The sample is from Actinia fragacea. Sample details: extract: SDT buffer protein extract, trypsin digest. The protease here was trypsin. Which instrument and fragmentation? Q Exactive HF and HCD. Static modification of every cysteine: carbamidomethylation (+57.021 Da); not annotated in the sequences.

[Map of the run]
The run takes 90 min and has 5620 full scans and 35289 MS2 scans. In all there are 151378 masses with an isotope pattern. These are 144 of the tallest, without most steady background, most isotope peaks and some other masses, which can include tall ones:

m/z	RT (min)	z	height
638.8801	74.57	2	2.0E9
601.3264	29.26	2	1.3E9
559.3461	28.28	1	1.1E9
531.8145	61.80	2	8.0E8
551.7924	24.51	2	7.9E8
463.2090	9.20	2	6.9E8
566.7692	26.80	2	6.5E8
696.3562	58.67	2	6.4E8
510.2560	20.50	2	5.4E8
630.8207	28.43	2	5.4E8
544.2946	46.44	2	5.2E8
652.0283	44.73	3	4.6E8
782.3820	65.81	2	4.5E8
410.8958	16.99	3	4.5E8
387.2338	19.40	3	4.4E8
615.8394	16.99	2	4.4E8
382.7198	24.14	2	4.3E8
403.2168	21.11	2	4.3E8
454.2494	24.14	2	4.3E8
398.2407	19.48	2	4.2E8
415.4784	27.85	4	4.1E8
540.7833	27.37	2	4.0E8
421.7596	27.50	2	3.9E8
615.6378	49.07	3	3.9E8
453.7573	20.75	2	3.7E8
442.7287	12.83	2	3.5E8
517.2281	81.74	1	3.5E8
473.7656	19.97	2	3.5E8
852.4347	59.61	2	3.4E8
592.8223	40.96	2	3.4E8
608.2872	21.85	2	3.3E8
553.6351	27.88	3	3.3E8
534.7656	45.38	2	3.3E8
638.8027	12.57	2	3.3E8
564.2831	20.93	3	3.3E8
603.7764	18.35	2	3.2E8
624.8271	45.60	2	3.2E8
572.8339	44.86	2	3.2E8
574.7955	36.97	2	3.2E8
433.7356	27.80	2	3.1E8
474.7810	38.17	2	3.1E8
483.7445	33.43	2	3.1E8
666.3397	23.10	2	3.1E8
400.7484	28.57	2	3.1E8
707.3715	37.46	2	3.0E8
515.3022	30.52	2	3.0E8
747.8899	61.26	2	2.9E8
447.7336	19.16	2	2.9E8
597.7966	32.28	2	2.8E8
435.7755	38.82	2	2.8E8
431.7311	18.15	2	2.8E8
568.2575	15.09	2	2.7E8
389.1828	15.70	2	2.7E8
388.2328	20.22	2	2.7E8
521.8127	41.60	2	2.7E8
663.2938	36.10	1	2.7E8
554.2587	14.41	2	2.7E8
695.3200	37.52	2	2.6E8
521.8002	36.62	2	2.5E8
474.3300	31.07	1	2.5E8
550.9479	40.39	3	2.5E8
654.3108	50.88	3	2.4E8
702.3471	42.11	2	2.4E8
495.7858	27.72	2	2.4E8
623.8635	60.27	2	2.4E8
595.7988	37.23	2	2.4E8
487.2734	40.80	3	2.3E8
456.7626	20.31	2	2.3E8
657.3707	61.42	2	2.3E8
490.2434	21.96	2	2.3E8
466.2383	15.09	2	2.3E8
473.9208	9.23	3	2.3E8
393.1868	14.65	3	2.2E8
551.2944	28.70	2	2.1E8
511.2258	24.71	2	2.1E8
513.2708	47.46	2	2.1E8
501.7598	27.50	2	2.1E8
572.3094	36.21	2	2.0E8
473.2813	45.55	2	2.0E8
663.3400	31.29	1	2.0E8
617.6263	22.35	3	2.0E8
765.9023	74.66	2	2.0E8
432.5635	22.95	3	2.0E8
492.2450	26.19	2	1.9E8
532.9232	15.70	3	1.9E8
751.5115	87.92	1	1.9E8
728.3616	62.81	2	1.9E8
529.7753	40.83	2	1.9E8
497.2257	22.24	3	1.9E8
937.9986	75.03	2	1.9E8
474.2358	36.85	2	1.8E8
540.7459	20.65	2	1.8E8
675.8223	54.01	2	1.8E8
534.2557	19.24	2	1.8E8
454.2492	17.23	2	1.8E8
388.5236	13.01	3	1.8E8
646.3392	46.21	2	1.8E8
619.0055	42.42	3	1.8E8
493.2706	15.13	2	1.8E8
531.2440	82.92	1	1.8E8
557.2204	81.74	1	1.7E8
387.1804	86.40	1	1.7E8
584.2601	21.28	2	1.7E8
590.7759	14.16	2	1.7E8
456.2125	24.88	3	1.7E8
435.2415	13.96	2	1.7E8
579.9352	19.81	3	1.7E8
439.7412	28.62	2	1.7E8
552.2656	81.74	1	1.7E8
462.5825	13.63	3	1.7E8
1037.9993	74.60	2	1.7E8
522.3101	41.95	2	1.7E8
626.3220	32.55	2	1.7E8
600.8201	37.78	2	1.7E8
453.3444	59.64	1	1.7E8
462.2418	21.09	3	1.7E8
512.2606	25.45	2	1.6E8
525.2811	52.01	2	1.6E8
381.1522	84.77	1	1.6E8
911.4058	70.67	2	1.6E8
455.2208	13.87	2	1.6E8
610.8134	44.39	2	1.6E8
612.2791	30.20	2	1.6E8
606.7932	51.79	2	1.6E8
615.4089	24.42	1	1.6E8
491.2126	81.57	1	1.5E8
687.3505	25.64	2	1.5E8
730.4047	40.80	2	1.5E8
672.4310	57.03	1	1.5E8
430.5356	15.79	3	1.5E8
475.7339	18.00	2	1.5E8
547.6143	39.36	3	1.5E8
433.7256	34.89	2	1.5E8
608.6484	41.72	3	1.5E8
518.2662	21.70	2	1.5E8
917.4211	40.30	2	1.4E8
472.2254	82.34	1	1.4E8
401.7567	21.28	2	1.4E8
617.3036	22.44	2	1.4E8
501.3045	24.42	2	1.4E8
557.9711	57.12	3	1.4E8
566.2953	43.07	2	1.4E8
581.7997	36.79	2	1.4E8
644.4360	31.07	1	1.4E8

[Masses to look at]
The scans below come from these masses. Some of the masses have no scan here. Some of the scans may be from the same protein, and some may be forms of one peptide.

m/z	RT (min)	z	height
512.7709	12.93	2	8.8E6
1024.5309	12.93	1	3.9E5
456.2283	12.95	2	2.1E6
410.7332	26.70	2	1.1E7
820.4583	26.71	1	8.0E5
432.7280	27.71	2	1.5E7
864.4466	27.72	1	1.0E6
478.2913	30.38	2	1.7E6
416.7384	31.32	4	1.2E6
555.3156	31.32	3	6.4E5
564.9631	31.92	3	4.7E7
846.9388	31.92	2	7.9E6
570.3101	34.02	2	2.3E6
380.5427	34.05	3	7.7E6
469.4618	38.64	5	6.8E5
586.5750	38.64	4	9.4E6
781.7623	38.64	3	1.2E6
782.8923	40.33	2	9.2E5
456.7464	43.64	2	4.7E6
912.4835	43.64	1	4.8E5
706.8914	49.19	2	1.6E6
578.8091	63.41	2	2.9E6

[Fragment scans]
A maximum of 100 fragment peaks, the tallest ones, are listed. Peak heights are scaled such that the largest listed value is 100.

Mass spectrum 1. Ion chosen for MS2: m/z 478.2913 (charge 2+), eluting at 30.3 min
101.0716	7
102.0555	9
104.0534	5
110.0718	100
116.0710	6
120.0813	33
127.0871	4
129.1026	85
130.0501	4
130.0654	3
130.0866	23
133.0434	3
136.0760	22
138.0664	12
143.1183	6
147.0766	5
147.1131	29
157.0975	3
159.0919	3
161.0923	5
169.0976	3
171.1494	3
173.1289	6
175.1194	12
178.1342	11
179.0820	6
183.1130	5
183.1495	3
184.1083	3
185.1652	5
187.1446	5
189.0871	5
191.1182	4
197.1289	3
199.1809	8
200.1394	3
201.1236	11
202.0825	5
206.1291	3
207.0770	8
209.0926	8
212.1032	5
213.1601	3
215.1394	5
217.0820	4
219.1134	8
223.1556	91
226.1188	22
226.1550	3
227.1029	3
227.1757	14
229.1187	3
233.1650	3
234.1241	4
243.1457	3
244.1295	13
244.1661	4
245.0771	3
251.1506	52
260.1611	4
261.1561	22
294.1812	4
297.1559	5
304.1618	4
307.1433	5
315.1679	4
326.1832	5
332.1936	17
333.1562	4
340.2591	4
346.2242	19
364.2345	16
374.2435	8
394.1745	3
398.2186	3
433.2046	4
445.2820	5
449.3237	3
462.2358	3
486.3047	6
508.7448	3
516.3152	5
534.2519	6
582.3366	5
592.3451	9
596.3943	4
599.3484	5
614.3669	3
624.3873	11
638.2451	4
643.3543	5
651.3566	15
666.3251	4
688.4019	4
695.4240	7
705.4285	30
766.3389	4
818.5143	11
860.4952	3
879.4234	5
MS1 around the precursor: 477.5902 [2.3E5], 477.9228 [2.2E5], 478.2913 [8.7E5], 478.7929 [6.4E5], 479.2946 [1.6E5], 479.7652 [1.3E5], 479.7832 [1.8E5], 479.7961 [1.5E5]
Possible peptides:
  HILLFANK	high, 99%
Peak annotations:
mz,ion
110.07,immonium H
223.16,a2
129.10,y1-H2O
251.15,b2
120.08,immonium F
705.43,y6
147.11,y1
130.09,y1-NH3
261.16,y2
346.22,b3-H2O
332.19,y3
364.23,b3
227.18,int. IL
244.13,y2-NH3
818.51,y7
624.39,b5
592.35,y5
374.24,int. LLF
199.18,int. IL-CO
219.11,int. FA
695.42,b6
445.28,int. LLFA
596.39,a5
315.17,y3-NH3
688.40,y6-NH3
191.12,int. FA-CO
340.26,int. ILL
333.16,int. FAN
243.15,y2-H2O
462.24,y4-NH3

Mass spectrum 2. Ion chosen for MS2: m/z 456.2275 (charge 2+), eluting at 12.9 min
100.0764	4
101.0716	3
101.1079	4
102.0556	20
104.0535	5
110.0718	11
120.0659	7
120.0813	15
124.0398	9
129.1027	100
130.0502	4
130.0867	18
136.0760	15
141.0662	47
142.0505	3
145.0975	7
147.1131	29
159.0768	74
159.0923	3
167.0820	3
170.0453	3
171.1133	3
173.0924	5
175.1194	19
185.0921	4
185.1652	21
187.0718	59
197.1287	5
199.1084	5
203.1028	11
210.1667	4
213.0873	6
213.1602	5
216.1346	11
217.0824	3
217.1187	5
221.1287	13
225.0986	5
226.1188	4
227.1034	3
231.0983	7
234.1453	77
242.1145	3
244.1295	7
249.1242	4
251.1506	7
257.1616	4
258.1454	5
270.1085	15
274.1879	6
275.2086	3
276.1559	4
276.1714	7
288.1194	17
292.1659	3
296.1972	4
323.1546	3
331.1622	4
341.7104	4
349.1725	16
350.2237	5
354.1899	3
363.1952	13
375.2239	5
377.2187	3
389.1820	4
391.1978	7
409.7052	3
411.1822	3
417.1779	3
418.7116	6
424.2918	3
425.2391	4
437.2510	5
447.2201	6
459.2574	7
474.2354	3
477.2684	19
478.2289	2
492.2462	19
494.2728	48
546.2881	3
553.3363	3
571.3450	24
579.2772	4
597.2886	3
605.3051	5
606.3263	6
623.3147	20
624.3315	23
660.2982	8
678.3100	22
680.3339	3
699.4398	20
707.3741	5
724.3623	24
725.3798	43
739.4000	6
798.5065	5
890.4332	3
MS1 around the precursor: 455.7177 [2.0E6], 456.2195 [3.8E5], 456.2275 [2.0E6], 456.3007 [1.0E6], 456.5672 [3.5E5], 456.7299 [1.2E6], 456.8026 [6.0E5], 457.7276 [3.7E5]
Possible peptides:
  GETFKDSK	high, 99%
Peak annotations:
mz,ion
129.10,y1-H2O
234.15,y2
159.08,a2
187.07,b2
725.38,y6
147.11,y1
624.33,y5
678.31,b6
102.06,immonium E
477.27,y4
492.25,int. TFKD
130.09,y1-NH3
288.12,b3
349.17,y3
270.11,b3-H2O
120.08,immonium F
221.13,int. TF-CO
363.20,y6^2
203.10,int. ET-CO
216.13,y2-H2O
660.30,b6-H2O
391.20,int. FKD
231.10,int. ET
276.17,int. FK
459.26,y4-H2O
244.13,int. KD
447.22,p-H2O^2
418.71,y7-H2O^2
606.33,y5-H2O
213.09,int. ET-H2O
707.37,y6-H2O
217.12,y2-NH3
249.12,int. TF
331.16,y3-H2O
101.11,immonium K
417.18,b4-H2O
354.19,y6-H2O^2
377.22,int. TFK
478.23,int. FKDS

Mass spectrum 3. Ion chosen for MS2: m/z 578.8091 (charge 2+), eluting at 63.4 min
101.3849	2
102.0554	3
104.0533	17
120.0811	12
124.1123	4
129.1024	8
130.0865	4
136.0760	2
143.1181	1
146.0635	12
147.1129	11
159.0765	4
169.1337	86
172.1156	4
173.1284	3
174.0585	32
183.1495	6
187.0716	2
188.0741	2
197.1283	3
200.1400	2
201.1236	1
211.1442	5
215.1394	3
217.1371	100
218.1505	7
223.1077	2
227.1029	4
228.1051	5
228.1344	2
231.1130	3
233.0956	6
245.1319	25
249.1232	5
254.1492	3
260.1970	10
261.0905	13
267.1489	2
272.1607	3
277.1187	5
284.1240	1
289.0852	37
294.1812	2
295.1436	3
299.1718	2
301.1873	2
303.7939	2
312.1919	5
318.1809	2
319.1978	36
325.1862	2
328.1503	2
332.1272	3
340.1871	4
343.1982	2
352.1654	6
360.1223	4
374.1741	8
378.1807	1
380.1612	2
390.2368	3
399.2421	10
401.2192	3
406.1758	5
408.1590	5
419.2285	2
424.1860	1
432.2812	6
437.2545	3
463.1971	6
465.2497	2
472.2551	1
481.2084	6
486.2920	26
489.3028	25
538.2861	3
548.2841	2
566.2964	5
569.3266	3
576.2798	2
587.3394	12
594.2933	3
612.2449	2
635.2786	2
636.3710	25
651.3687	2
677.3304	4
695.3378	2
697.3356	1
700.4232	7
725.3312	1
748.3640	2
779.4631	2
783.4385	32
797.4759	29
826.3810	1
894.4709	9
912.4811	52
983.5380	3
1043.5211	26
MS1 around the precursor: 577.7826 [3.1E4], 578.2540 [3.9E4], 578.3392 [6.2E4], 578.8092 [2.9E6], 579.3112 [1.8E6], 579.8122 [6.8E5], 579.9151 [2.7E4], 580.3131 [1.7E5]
Possible peptides:
  IMEFFGITAK	high, 99%
Peak annotations:
mz,ion
217.14,a2
912.48,y8
319.20,y3
783.44,y7
1043.52,y9
245.13,b2
636.37,y6
489.30,y5
104.05,immonium M
261.09,int. ME
120.08,immonium F
147.11,y1
894.47,y8-H2O
374.17,b3
129.10,y1-H2O
218.15,y2
481.21,int. EFFG
233.10,int. ME-CO
352.17,int. FFG
432.28,y4
408.16,int. MEF
406.18,int. EFF-H2O
277.12,int. EF
249.12,int. EF-CO
130.09,y1-NH3
295.14,int. FF
197.13,int. IT-H2O
272.16,int. GIT
102.06,immonium E
254.15,int. GIT-H2O
215.14,int. IT
318.18,int. FGI
419.23,int. FGIT
301.19,y3-H2O
267.15,int. FF-CO
465.25,int. FFGI
343.20,int. GITA
200.14,y2-H2O
424.19,int. EFF
201.12,y2-NH3
697.34,a6
725.33,b6

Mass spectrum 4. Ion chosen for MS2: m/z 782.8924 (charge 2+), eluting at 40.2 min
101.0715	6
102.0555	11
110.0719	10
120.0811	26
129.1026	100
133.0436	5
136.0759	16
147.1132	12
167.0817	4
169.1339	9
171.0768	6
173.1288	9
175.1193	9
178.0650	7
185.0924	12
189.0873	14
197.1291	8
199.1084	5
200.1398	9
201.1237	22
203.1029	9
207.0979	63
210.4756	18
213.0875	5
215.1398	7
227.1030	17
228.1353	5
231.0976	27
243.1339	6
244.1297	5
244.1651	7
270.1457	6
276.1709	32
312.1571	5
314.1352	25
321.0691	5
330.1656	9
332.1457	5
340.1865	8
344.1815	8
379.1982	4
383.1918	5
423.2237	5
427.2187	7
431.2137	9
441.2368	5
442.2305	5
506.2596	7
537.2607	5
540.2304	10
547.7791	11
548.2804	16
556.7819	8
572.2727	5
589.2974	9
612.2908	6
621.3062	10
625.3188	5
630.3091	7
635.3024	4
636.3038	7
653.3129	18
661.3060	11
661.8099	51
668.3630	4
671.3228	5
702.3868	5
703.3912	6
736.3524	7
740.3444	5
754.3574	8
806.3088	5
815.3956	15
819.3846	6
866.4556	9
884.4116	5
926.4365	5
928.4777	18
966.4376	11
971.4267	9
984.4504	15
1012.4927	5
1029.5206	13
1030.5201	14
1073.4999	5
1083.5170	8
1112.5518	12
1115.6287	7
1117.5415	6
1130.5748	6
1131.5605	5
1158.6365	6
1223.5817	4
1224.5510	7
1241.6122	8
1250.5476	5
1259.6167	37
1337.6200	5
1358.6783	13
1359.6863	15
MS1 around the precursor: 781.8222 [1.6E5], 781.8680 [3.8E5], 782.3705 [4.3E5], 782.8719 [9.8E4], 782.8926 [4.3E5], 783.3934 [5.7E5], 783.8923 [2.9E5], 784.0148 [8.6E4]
Possible peptides:
  FKPESPEITTEVTS	high, 98%
Peak annotations:
mz,ion
207.10,y2
1259.62,b11
276.17,b2
120.08,immonium F
314.14,int. PES
928.48,b8
653.31,int. PESPEI
1359.69,b12 isotope
815.40,b7
1030.52,b9 isotope
189.09,y2-H2O
1358.68,b12
1029.52,b9
1112.55,b10-H2O
102.06,immonium E
621.31,b11-H2O^2
540.23,int. PESPE
431.21,int. TTEV
330.17,int. TEV
589.30,b5
1241.61,b11-H2O
344.18,int. EIT
340.19,int. PEI
556.78,b10-H2O^2
630.31,b11^2
427.22,int. SPEI
506.26,b9-H2O^2
1130.57,b10
441.24,int. PEIT
332.15,int. TTE
1012.49,b9-NH3
572.27,b5-NH3
312.16,int. TEV-H2O
442.23,int. KPES
671.32,int. PEITTE

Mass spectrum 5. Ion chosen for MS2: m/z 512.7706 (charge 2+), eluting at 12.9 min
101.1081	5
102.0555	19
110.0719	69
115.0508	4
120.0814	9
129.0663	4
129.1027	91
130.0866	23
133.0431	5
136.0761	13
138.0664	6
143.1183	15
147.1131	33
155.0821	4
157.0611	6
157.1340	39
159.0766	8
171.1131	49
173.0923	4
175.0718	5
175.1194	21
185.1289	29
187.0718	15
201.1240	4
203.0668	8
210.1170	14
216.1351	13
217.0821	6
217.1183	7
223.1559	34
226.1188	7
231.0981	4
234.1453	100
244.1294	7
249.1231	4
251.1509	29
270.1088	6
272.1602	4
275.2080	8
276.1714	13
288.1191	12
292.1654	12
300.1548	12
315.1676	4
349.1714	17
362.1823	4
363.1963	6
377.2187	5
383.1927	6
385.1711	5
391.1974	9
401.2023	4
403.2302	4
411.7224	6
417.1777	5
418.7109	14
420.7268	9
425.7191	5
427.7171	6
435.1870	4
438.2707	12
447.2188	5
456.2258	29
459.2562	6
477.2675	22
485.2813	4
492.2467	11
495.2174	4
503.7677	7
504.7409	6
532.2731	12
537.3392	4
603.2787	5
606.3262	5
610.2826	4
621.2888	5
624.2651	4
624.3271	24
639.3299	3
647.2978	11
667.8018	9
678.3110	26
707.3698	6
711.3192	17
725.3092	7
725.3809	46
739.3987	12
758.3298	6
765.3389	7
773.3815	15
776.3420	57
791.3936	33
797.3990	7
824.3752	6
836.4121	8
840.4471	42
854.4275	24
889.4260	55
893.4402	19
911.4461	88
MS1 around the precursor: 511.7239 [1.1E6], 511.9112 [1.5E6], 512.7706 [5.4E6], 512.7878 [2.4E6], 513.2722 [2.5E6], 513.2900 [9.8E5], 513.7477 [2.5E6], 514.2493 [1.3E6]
Against scan 2, this peptide measures about 113.09 Da heavier. The two peak together, so the shorter may have broken off the longer in the ion source. Shared peaks include scan 2's y1, y2, y3, y4, y5, y6 and y6^2. Shifted by that mass: scan 2's b2 to 300.15 (b3 here), b3 to 401.20 (b4 here), b6 to 791.39 (b7 here).
Possible peptides:
  LGETFKDSK	high, 99%
Peak annotations:
mz,ion
234.15,y2
129.10,y1-H2O
911.45,y8
171.11,b2
725.38,y6
147.11,y1
791.39,b7
456.23,y8^2
854.43,y7
624.33,y5
130.09,y1-NH3
477.27,y4
893.44,y8-H2O
102.06,immonium E
349.17,y3
187.07,int. GE
143.12,a2
773.38,b7-H2O
418.71,y7-H2O^2
216.14,y2-H2O
276.17,int. FK
300.15,b3
288.12,int. GET
492.25,int. TFKD
120.08,immonium F
391.20,int. FKD
159.08,int. GE-CO
836.41,y7-H2O
203.07,int. DS
217.12,y2-NH3
503.77,p-H2O^2
244.13,int. KD
427.72,y7^2
707.37,y6-H2O
383.19,b4-H2O
270.11,int. GET-H2O
459.26,y4-H2O
363.20,y6^2
175.07,int. DS-CO
377.22,int. TFK
447.22,y8-H2O^2
101.11,immonium K
606.33,y5-H2O
272.16,a3
231.10,int. ET
401.20,b4
249.12,int. TF
435.19,int. GETF
Probable co-eluting peptide: HLEDEVER (2+, m/z 513.75): y1 175.12, b2 251.15, y3 403.23, b4 495.22, y4 532.27, b5 624.27, y5 647.30, y6 776.34, y7 889.43

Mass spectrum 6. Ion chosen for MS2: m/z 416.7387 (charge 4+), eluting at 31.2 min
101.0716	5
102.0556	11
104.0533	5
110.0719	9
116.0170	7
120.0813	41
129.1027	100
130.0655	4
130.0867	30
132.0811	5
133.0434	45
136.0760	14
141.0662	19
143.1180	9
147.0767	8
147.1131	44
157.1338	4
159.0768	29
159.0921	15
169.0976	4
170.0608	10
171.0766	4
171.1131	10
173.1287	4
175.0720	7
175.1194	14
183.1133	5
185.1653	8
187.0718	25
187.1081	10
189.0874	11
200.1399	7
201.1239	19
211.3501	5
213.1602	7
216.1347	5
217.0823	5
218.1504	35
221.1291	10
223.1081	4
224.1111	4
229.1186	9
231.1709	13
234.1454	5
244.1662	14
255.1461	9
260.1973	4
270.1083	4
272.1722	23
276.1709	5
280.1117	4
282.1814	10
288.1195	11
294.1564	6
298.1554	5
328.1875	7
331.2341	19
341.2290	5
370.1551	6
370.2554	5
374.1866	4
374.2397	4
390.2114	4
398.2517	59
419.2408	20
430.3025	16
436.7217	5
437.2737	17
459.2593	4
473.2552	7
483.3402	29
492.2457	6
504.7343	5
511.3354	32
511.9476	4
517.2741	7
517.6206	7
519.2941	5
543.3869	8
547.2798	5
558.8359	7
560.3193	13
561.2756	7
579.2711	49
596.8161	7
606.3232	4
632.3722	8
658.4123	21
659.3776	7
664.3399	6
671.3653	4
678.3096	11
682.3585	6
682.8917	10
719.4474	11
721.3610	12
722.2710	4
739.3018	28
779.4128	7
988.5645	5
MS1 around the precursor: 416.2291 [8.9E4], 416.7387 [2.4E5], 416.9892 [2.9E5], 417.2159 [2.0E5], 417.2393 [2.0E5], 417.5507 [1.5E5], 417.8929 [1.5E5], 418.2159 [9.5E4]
Against scan 5, this peptide measures about 639.40 Da heavier. The peaks in common include scan 5's b2 and y1. Moved by the same mass, divided by the ion's charge: that scan's y3 to 988.56 (y9 here), y6^2 to 682.89 (y12^2 here).
Possible peptides:
  LGETFKDSKDIVIAK	high, 99%
Peak annotations:
mz,ion
129.10,y1-H2O
147.11,y1
120.08,immonium F
218.15,y2
130.09,y1-NH3
658.41,y6
201.12,y2-NH3
331.23,y3
437.27,y8^2
430.30,y4
288.12,int. GET
102.06,immonium E
171.11,b2
682.89,y12^2
143.12,a2
543.39,y5
632.37,y11^2
558.84,y10^2
200.14,y2-H2O
328.19,int. DIV
561.28,b10^2
517.62,y14^3
492.25,int. TFKD
988.56,y9
270.11,int. GET-H2O
459.26,int. KDSK

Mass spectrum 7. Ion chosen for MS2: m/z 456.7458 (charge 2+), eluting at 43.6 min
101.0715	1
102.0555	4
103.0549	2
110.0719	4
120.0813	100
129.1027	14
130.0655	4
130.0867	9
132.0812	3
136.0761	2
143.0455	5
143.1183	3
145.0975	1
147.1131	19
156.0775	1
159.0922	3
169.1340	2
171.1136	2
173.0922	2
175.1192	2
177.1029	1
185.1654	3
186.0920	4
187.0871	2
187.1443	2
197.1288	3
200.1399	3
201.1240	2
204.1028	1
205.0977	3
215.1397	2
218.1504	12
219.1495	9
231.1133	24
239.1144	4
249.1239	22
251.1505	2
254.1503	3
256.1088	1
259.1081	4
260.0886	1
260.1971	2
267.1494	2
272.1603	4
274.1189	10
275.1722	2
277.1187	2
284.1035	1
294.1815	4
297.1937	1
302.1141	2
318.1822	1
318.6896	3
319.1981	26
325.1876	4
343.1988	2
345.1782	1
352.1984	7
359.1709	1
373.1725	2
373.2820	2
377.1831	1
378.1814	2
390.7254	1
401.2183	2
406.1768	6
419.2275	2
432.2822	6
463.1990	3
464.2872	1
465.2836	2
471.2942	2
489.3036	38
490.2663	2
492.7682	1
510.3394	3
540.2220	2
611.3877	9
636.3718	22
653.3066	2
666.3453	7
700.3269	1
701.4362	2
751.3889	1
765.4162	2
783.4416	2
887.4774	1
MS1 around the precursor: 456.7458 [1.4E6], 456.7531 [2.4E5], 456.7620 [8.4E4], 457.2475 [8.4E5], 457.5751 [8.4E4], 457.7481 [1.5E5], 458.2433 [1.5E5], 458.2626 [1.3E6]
Relative to scan 3, this peptide measures about 244.13 Da lighter. Shared peaks include scan 3's y1, y2, y3, y4, y5, y6 and y7.
Possible peptides:
  EFFGITAK	high, 99%
Peak annotations:
mz,ion
120.08,immonium F
489.30,y5
319.20,y3
636.37,y6
249.12,a2
147.11,y1
129.10,y1-H2O
218.15,y2
130.09,y1-NH3
432.28,y4
406.18,b3-H2O
102.06,a1
272.16,int. GIT
259.11,b2-H2O
200.14,y2-H2O
205.10,int. FG
254.15,int. GIT-H2O
143.12,int. GI-CO
197.13,int. IT-H2O
318.69,y6^2
463.20,b4-H2O
277.12,b2
173.09,int. TA
171.11,int. GI
419.23,int. FGIT
187.14,int. IT-CO
201.12,y2-NH3
343.20,int. GITA
215.14,int. IT
783.44,y7
471.29,y5-H2O
145.10,int. TA-CO
318.18,int. FGI
177.10,int. FG-CO

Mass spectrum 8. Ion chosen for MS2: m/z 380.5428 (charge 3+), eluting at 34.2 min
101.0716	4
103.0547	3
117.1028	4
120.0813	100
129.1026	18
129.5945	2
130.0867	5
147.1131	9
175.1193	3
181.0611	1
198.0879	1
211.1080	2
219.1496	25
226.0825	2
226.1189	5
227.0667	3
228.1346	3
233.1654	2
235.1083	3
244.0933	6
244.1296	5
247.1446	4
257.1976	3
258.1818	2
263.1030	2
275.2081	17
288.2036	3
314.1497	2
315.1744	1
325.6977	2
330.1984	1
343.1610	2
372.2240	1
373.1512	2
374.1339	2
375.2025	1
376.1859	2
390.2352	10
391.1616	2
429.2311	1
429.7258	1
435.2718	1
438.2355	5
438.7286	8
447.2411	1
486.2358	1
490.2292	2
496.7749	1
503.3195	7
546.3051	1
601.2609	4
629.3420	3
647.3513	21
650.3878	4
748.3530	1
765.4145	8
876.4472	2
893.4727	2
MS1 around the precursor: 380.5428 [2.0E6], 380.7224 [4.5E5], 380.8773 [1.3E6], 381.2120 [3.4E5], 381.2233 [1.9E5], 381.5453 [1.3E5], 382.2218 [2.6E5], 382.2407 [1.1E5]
Possible peptides:
  FVQDFLDKK	high, 99%
Peak annotations:
mz,ion
120.08,immonium F
219.15,a2
129.10,y1-H2O
275.21,y2
390.24,y3
147.11,y1
438.73,y7-NH3^2
765.41,y6
503.32,y4
244.09,int. QD
130.09,y1-NH3
244.13,int. DK
438.24,y7-H2O^2
650.39,y5
101.07,immonium Q
247.14,b2
228.13,int. VQ
235.11,int. DF-CO
257.20,y2-H2O
263.10,int. DF
490.23,b4
876.45,y7-NH3
129.59,y2-NH3^2
391.16,int. QDF
343.16,int. VQD
325.70,y5^2
376.19,int. DFL
893.47,y7
258.18,y2-NH3
496.77,y8^2
375.20,b3
372.22,y3-H2O
447.24,y7^2

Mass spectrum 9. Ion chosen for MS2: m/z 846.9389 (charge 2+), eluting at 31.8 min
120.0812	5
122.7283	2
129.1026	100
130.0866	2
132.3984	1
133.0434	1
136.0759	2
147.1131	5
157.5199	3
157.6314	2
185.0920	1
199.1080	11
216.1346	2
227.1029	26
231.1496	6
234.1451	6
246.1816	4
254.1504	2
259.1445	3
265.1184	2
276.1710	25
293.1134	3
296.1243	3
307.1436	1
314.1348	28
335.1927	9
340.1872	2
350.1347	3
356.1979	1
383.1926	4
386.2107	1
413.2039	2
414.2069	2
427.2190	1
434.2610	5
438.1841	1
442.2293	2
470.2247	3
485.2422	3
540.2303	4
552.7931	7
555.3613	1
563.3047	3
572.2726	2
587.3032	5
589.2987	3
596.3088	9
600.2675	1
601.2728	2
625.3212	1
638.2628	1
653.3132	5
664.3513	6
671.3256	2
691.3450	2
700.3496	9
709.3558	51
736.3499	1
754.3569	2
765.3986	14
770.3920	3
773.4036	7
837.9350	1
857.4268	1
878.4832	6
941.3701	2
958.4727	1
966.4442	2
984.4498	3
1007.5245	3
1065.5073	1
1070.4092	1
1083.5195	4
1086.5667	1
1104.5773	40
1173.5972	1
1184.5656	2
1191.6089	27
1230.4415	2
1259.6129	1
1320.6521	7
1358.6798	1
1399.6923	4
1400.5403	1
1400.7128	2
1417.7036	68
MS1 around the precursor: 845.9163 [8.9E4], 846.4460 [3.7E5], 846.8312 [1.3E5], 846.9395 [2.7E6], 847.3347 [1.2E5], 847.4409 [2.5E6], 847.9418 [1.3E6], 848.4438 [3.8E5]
Relative to scan 4, the neutral mass is about 128.09 Da heavier. Recurring here: that scan's b2, b5, b11 and b12. Moved by the same mass: scan 4's y2 to 335.19 (y3 here).
Possible peptides:
  FKPESPEITTEVTSK	high, 99%
Peak annotations:
mz,ion
129.10,y1-H2O
1417.70,y13
709.36,y13^2
1104.58,y10
314.13,int. PES
1191.61,y11
227.10,int. PE
276.17,b2
765.40,y7
199.11,int. PE-CO
596.31,y11^2
335.19,y3
700.35,y13-H2O^2
1320.65,y12
773.40,y14^2
552.79,y10^2
234.15,y2
878.48,y8
664.35,y6
587.30,y11-H2O^2
120.08,immonium F
434.26,y4
653.31,int. PESPEI
147.11,y1
1399.69,y13-H2O
540.23,int. PESPE
296.12,int. PES-H2O
259.14,b2-NH3
1007.52,y9
589.30,b5
563.30,y5
485.24,b4-NH3
572.27,b5-NH3
671.33,b12-NH3^2
340.19,int. PEI
442.23,int. KPES
130.09,y1-NH3
216.13,y2-H2O
1358.68,b12
356.20,b3-NH3
1173.60,y11-H2O
1259.61,b11
427.22,int. SPEI
1086.57,y10-H2O
837.94,p-H2O^2
185.09,int. SP

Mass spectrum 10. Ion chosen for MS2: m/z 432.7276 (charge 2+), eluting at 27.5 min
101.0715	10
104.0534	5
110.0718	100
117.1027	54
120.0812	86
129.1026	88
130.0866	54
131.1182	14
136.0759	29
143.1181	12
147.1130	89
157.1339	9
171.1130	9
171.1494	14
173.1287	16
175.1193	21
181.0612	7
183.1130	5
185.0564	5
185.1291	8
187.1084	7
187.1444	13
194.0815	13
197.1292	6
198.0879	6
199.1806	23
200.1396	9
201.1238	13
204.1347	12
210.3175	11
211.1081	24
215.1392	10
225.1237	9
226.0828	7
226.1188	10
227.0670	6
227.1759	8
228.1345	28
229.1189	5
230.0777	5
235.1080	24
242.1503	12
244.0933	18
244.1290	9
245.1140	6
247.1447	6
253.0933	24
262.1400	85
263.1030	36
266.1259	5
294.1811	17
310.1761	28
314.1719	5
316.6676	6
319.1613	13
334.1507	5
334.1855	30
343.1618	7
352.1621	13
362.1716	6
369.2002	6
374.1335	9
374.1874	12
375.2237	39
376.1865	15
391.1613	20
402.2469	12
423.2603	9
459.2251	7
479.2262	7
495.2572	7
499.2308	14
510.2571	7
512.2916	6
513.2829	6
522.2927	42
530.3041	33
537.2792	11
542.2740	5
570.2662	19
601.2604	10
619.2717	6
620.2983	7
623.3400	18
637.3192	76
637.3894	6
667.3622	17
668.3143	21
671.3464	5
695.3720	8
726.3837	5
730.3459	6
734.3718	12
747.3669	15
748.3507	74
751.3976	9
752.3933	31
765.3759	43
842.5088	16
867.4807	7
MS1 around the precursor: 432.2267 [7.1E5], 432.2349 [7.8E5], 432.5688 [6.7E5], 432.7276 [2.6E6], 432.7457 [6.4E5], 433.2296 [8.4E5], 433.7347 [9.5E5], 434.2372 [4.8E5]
Possible peptides:
  VQDFLDK	high, 99%
Peak annotations:
mz,ion
147.11,y1
129.10,y1-H2O
120.08,immonium F
262.14,y2
637.32,y5
748.35,y6-NH3
130.09,y1-NH3
765.38,y6
522.29,y4
375.22,y3
228.13,b2
211.11,b2-NH3
391.16,int. QDF
747.37,y6-H2O
376.19,int. DFL
319.16,y5^2
374.19,y6-H2O^2
101.07,immonium Q
200.14,a2
244.13,y2-H2O
343.16,b3
620.30,y5-NH3
245.11,y2-NH3

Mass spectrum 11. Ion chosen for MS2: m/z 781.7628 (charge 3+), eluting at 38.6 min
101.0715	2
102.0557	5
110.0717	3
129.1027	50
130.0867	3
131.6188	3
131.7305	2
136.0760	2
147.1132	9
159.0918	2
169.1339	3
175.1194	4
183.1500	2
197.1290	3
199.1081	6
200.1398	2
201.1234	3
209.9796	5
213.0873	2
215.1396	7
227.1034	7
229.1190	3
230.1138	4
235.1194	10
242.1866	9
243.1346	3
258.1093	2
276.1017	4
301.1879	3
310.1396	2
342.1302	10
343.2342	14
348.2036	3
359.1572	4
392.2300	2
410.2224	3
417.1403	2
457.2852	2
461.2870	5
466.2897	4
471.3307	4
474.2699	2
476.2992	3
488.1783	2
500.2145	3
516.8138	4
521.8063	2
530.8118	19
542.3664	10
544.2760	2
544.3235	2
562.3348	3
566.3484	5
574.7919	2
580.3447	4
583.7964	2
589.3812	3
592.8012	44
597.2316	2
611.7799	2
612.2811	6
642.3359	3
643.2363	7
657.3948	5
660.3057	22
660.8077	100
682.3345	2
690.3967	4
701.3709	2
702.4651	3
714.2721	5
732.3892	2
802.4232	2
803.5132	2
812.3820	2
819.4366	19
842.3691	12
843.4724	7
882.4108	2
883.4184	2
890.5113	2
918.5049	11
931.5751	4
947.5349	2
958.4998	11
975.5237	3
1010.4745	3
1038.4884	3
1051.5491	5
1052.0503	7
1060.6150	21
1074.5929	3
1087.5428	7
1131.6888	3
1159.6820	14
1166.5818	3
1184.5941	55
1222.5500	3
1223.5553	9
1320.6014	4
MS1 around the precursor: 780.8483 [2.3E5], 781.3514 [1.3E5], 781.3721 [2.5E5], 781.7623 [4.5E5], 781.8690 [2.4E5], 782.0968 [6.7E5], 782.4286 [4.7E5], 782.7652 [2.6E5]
Possible peptides:
  LKPHLLTQEVPEDWDAKPVK	high, 99%
Peak annotations:
mz,ion
1184.59,y10
129.10,y1-H2O
592.80,y10^2
1060.62,b9
530.81,b9^2
343.23,y3
1159.68,b10
958.50,y8
542.37,y5
342.13,int. PED
147.11,y1
242.19,b2
1052.05,y18^2 isotope
1087.54,y9
643.24,int. PEDWD
843.47,y7
461.29,int. PHLL
657.39,y6
1051.55,y18^2
714.27,int. PEDWDA
102.06,immonium E
931.58,b8
580.34,b10^2
471.33,y4
359.16,int. TQE
690.40,int. PHLLTQ
466.29,b8^2
348.20,int. PHL
642.34,y11^2
110.07,immonium H
1166.58,y10-H2O
562.33,int. PHLLT
702.47,b6
589.38,b5
476.30,b4
1131.69,a10
130.09,y1-NH3
583.80,y10-H2O^2
457.29,b8-H2O^2
521.81,b9-H2O^2
101.07,immonium Q
803.51,b7
488.18,int. DWDA
417.14,int. DWD
159.09,immonium W
701.37,y18^3
544.28,y9^2

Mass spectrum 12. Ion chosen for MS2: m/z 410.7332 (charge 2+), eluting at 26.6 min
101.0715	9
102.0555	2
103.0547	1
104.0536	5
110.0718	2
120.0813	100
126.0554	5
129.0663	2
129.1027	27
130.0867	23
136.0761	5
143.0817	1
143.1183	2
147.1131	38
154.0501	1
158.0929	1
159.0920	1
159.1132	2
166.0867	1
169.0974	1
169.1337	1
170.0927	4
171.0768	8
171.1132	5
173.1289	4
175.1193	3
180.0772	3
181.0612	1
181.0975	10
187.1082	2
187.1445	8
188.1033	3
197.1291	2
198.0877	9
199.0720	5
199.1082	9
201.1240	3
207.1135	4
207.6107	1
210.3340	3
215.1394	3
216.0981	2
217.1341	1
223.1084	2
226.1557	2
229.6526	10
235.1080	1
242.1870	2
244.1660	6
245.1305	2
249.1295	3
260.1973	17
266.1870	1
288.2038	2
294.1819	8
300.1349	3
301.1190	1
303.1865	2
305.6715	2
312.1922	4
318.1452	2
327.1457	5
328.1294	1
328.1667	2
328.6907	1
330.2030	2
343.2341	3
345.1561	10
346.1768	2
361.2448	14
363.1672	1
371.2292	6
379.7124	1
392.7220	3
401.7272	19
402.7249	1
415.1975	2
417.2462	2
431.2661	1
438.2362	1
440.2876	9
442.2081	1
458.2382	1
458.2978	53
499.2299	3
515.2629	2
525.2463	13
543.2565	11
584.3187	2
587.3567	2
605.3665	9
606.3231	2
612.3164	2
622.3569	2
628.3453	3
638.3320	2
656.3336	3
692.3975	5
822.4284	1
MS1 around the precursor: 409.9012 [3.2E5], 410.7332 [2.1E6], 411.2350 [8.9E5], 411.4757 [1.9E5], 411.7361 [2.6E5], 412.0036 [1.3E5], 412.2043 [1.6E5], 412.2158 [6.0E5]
Possible peptides:
  QSFPTIK	high, 99%
Peak annotations:
mz,ion
120.08,immonium F
458.30,y4
147.11,y1
129.10,y1-H2O
130.09,y1-NH3
401.73,p-H2O^2
260.20,y2
361.24,y3
543.26,b5-H2O
229.65,y4^2
345.16,b3-H2O
181.10,int. PT-H2O
440.29,y4-H2O
198.09,b2-H2O
199.11,int. PT
101.07,a1
605.37,y5
294.18,y5-H2O^2
187.14,int. TI-CO
692.40,y6
199.07,b2-NH3
171.11,int. PT-CO
312.19,int. PTI
207.11,int. SF-CO
188.10,a2
343.23,y3-H2O
215.14,int. TI
216.10,b2
328.17,int. FPT-H2O
303.19,y5^2
242.19,y2-H2O
587.36,y5-H2O
245.13,int. FP
346.18,int. FPT
197.13,int. TI-H2O
442.21,b4-H2O
217.13,int. FP-CO
363.17,b3
235.11,int. SF

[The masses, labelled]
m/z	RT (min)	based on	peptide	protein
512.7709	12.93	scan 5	LGETFKDSK	Protein disulfide-isomerase (A0A6P8I2E5)
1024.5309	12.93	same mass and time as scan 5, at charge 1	LGETFKDSK	Protein disulfide-isomerase (A0A6P8I2E5)
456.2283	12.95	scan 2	GETFKDSK	Protein disulfide-isomerase (A0A6P8I2E5)
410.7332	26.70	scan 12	QSFPTIK	Protein disulfide-isomerase (A0A6P8I2E5)
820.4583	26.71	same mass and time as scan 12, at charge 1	QSFPTIK	Protein disulfide-isomerase (A0A6P8I2E5)
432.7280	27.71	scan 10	VQDFLDK	Protein disulfide-isomerase (A0A6P8I2E5)
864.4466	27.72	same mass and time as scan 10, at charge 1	VQDFLDK	Protein disulfide-isomerase (A0A6P8I2E5)
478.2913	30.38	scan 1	HILLFANK	Protein disulfide-isomerase (A0A6P8I2E5)
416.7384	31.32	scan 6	LGETFKDSKDIVIAK	Protein disulfide-isomerase (A0A6P8I2E5)
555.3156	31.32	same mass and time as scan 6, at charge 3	LGETFKDSKDIVIAK	Protein disulfide-isomerase (A0A6P8I2E5)
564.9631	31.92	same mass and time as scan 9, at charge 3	FKPESPEITTEVTSK	Protein disulfide-isomerase (A0A6P8I2E5)
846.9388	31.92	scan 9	FKPESPEITTEVTSK	Protein disulfide-isomerase (A0A6P8I2E5)
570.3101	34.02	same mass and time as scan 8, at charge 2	FVQDFLDKK	Protein disulfide-isomerase (A0A6P8I2E5)
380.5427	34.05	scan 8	FVQDFLDKK	Protein disulfide-isomerase (A0A6P8I2E5)
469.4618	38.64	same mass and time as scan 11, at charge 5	LKPHLLTQEVPEDWDAKPVK	Protein disulfide-isomerase (A0A6P8I2E5)
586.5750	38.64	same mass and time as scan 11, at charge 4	LKPHLLTQEVPEDWDAKPVK	Protein disulfide-isomerase (A0A6P8I2E5)
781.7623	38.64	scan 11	LKPHLLTQEVPEDWDAKPVK	Protein disulfide-isomerase (A0A6P8I2E5)
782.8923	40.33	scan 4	FKPESPEITTEVTS	Protein disulfide-isomerase (A0A6P8I2E5)
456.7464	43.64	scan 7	EFFGITAK	Protein disulfide-isomerase (A0A6P8I2E5)
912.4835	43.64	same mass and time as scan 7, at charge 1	EFFGITAK	Protein disulfide-isomerase (A0A6P8I2E5)
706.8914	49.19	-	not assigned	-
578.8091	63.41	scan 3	IMEFFGITAK	Protein disulfide-isomerase (A0A6P8I2E5)

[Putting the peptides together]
- Scans 1, 2, 3, 4, 5, 6, 7, 8, 9, 10, 11 and 12: 12 peptides of Protein disulfide-isomerase (LOC116295368, A0A6P8I2E5, Actinia tenebrosa). These scans cover residues 252-259, 297-306, 324-367, 407-421 and 435-441 of its 517 residues.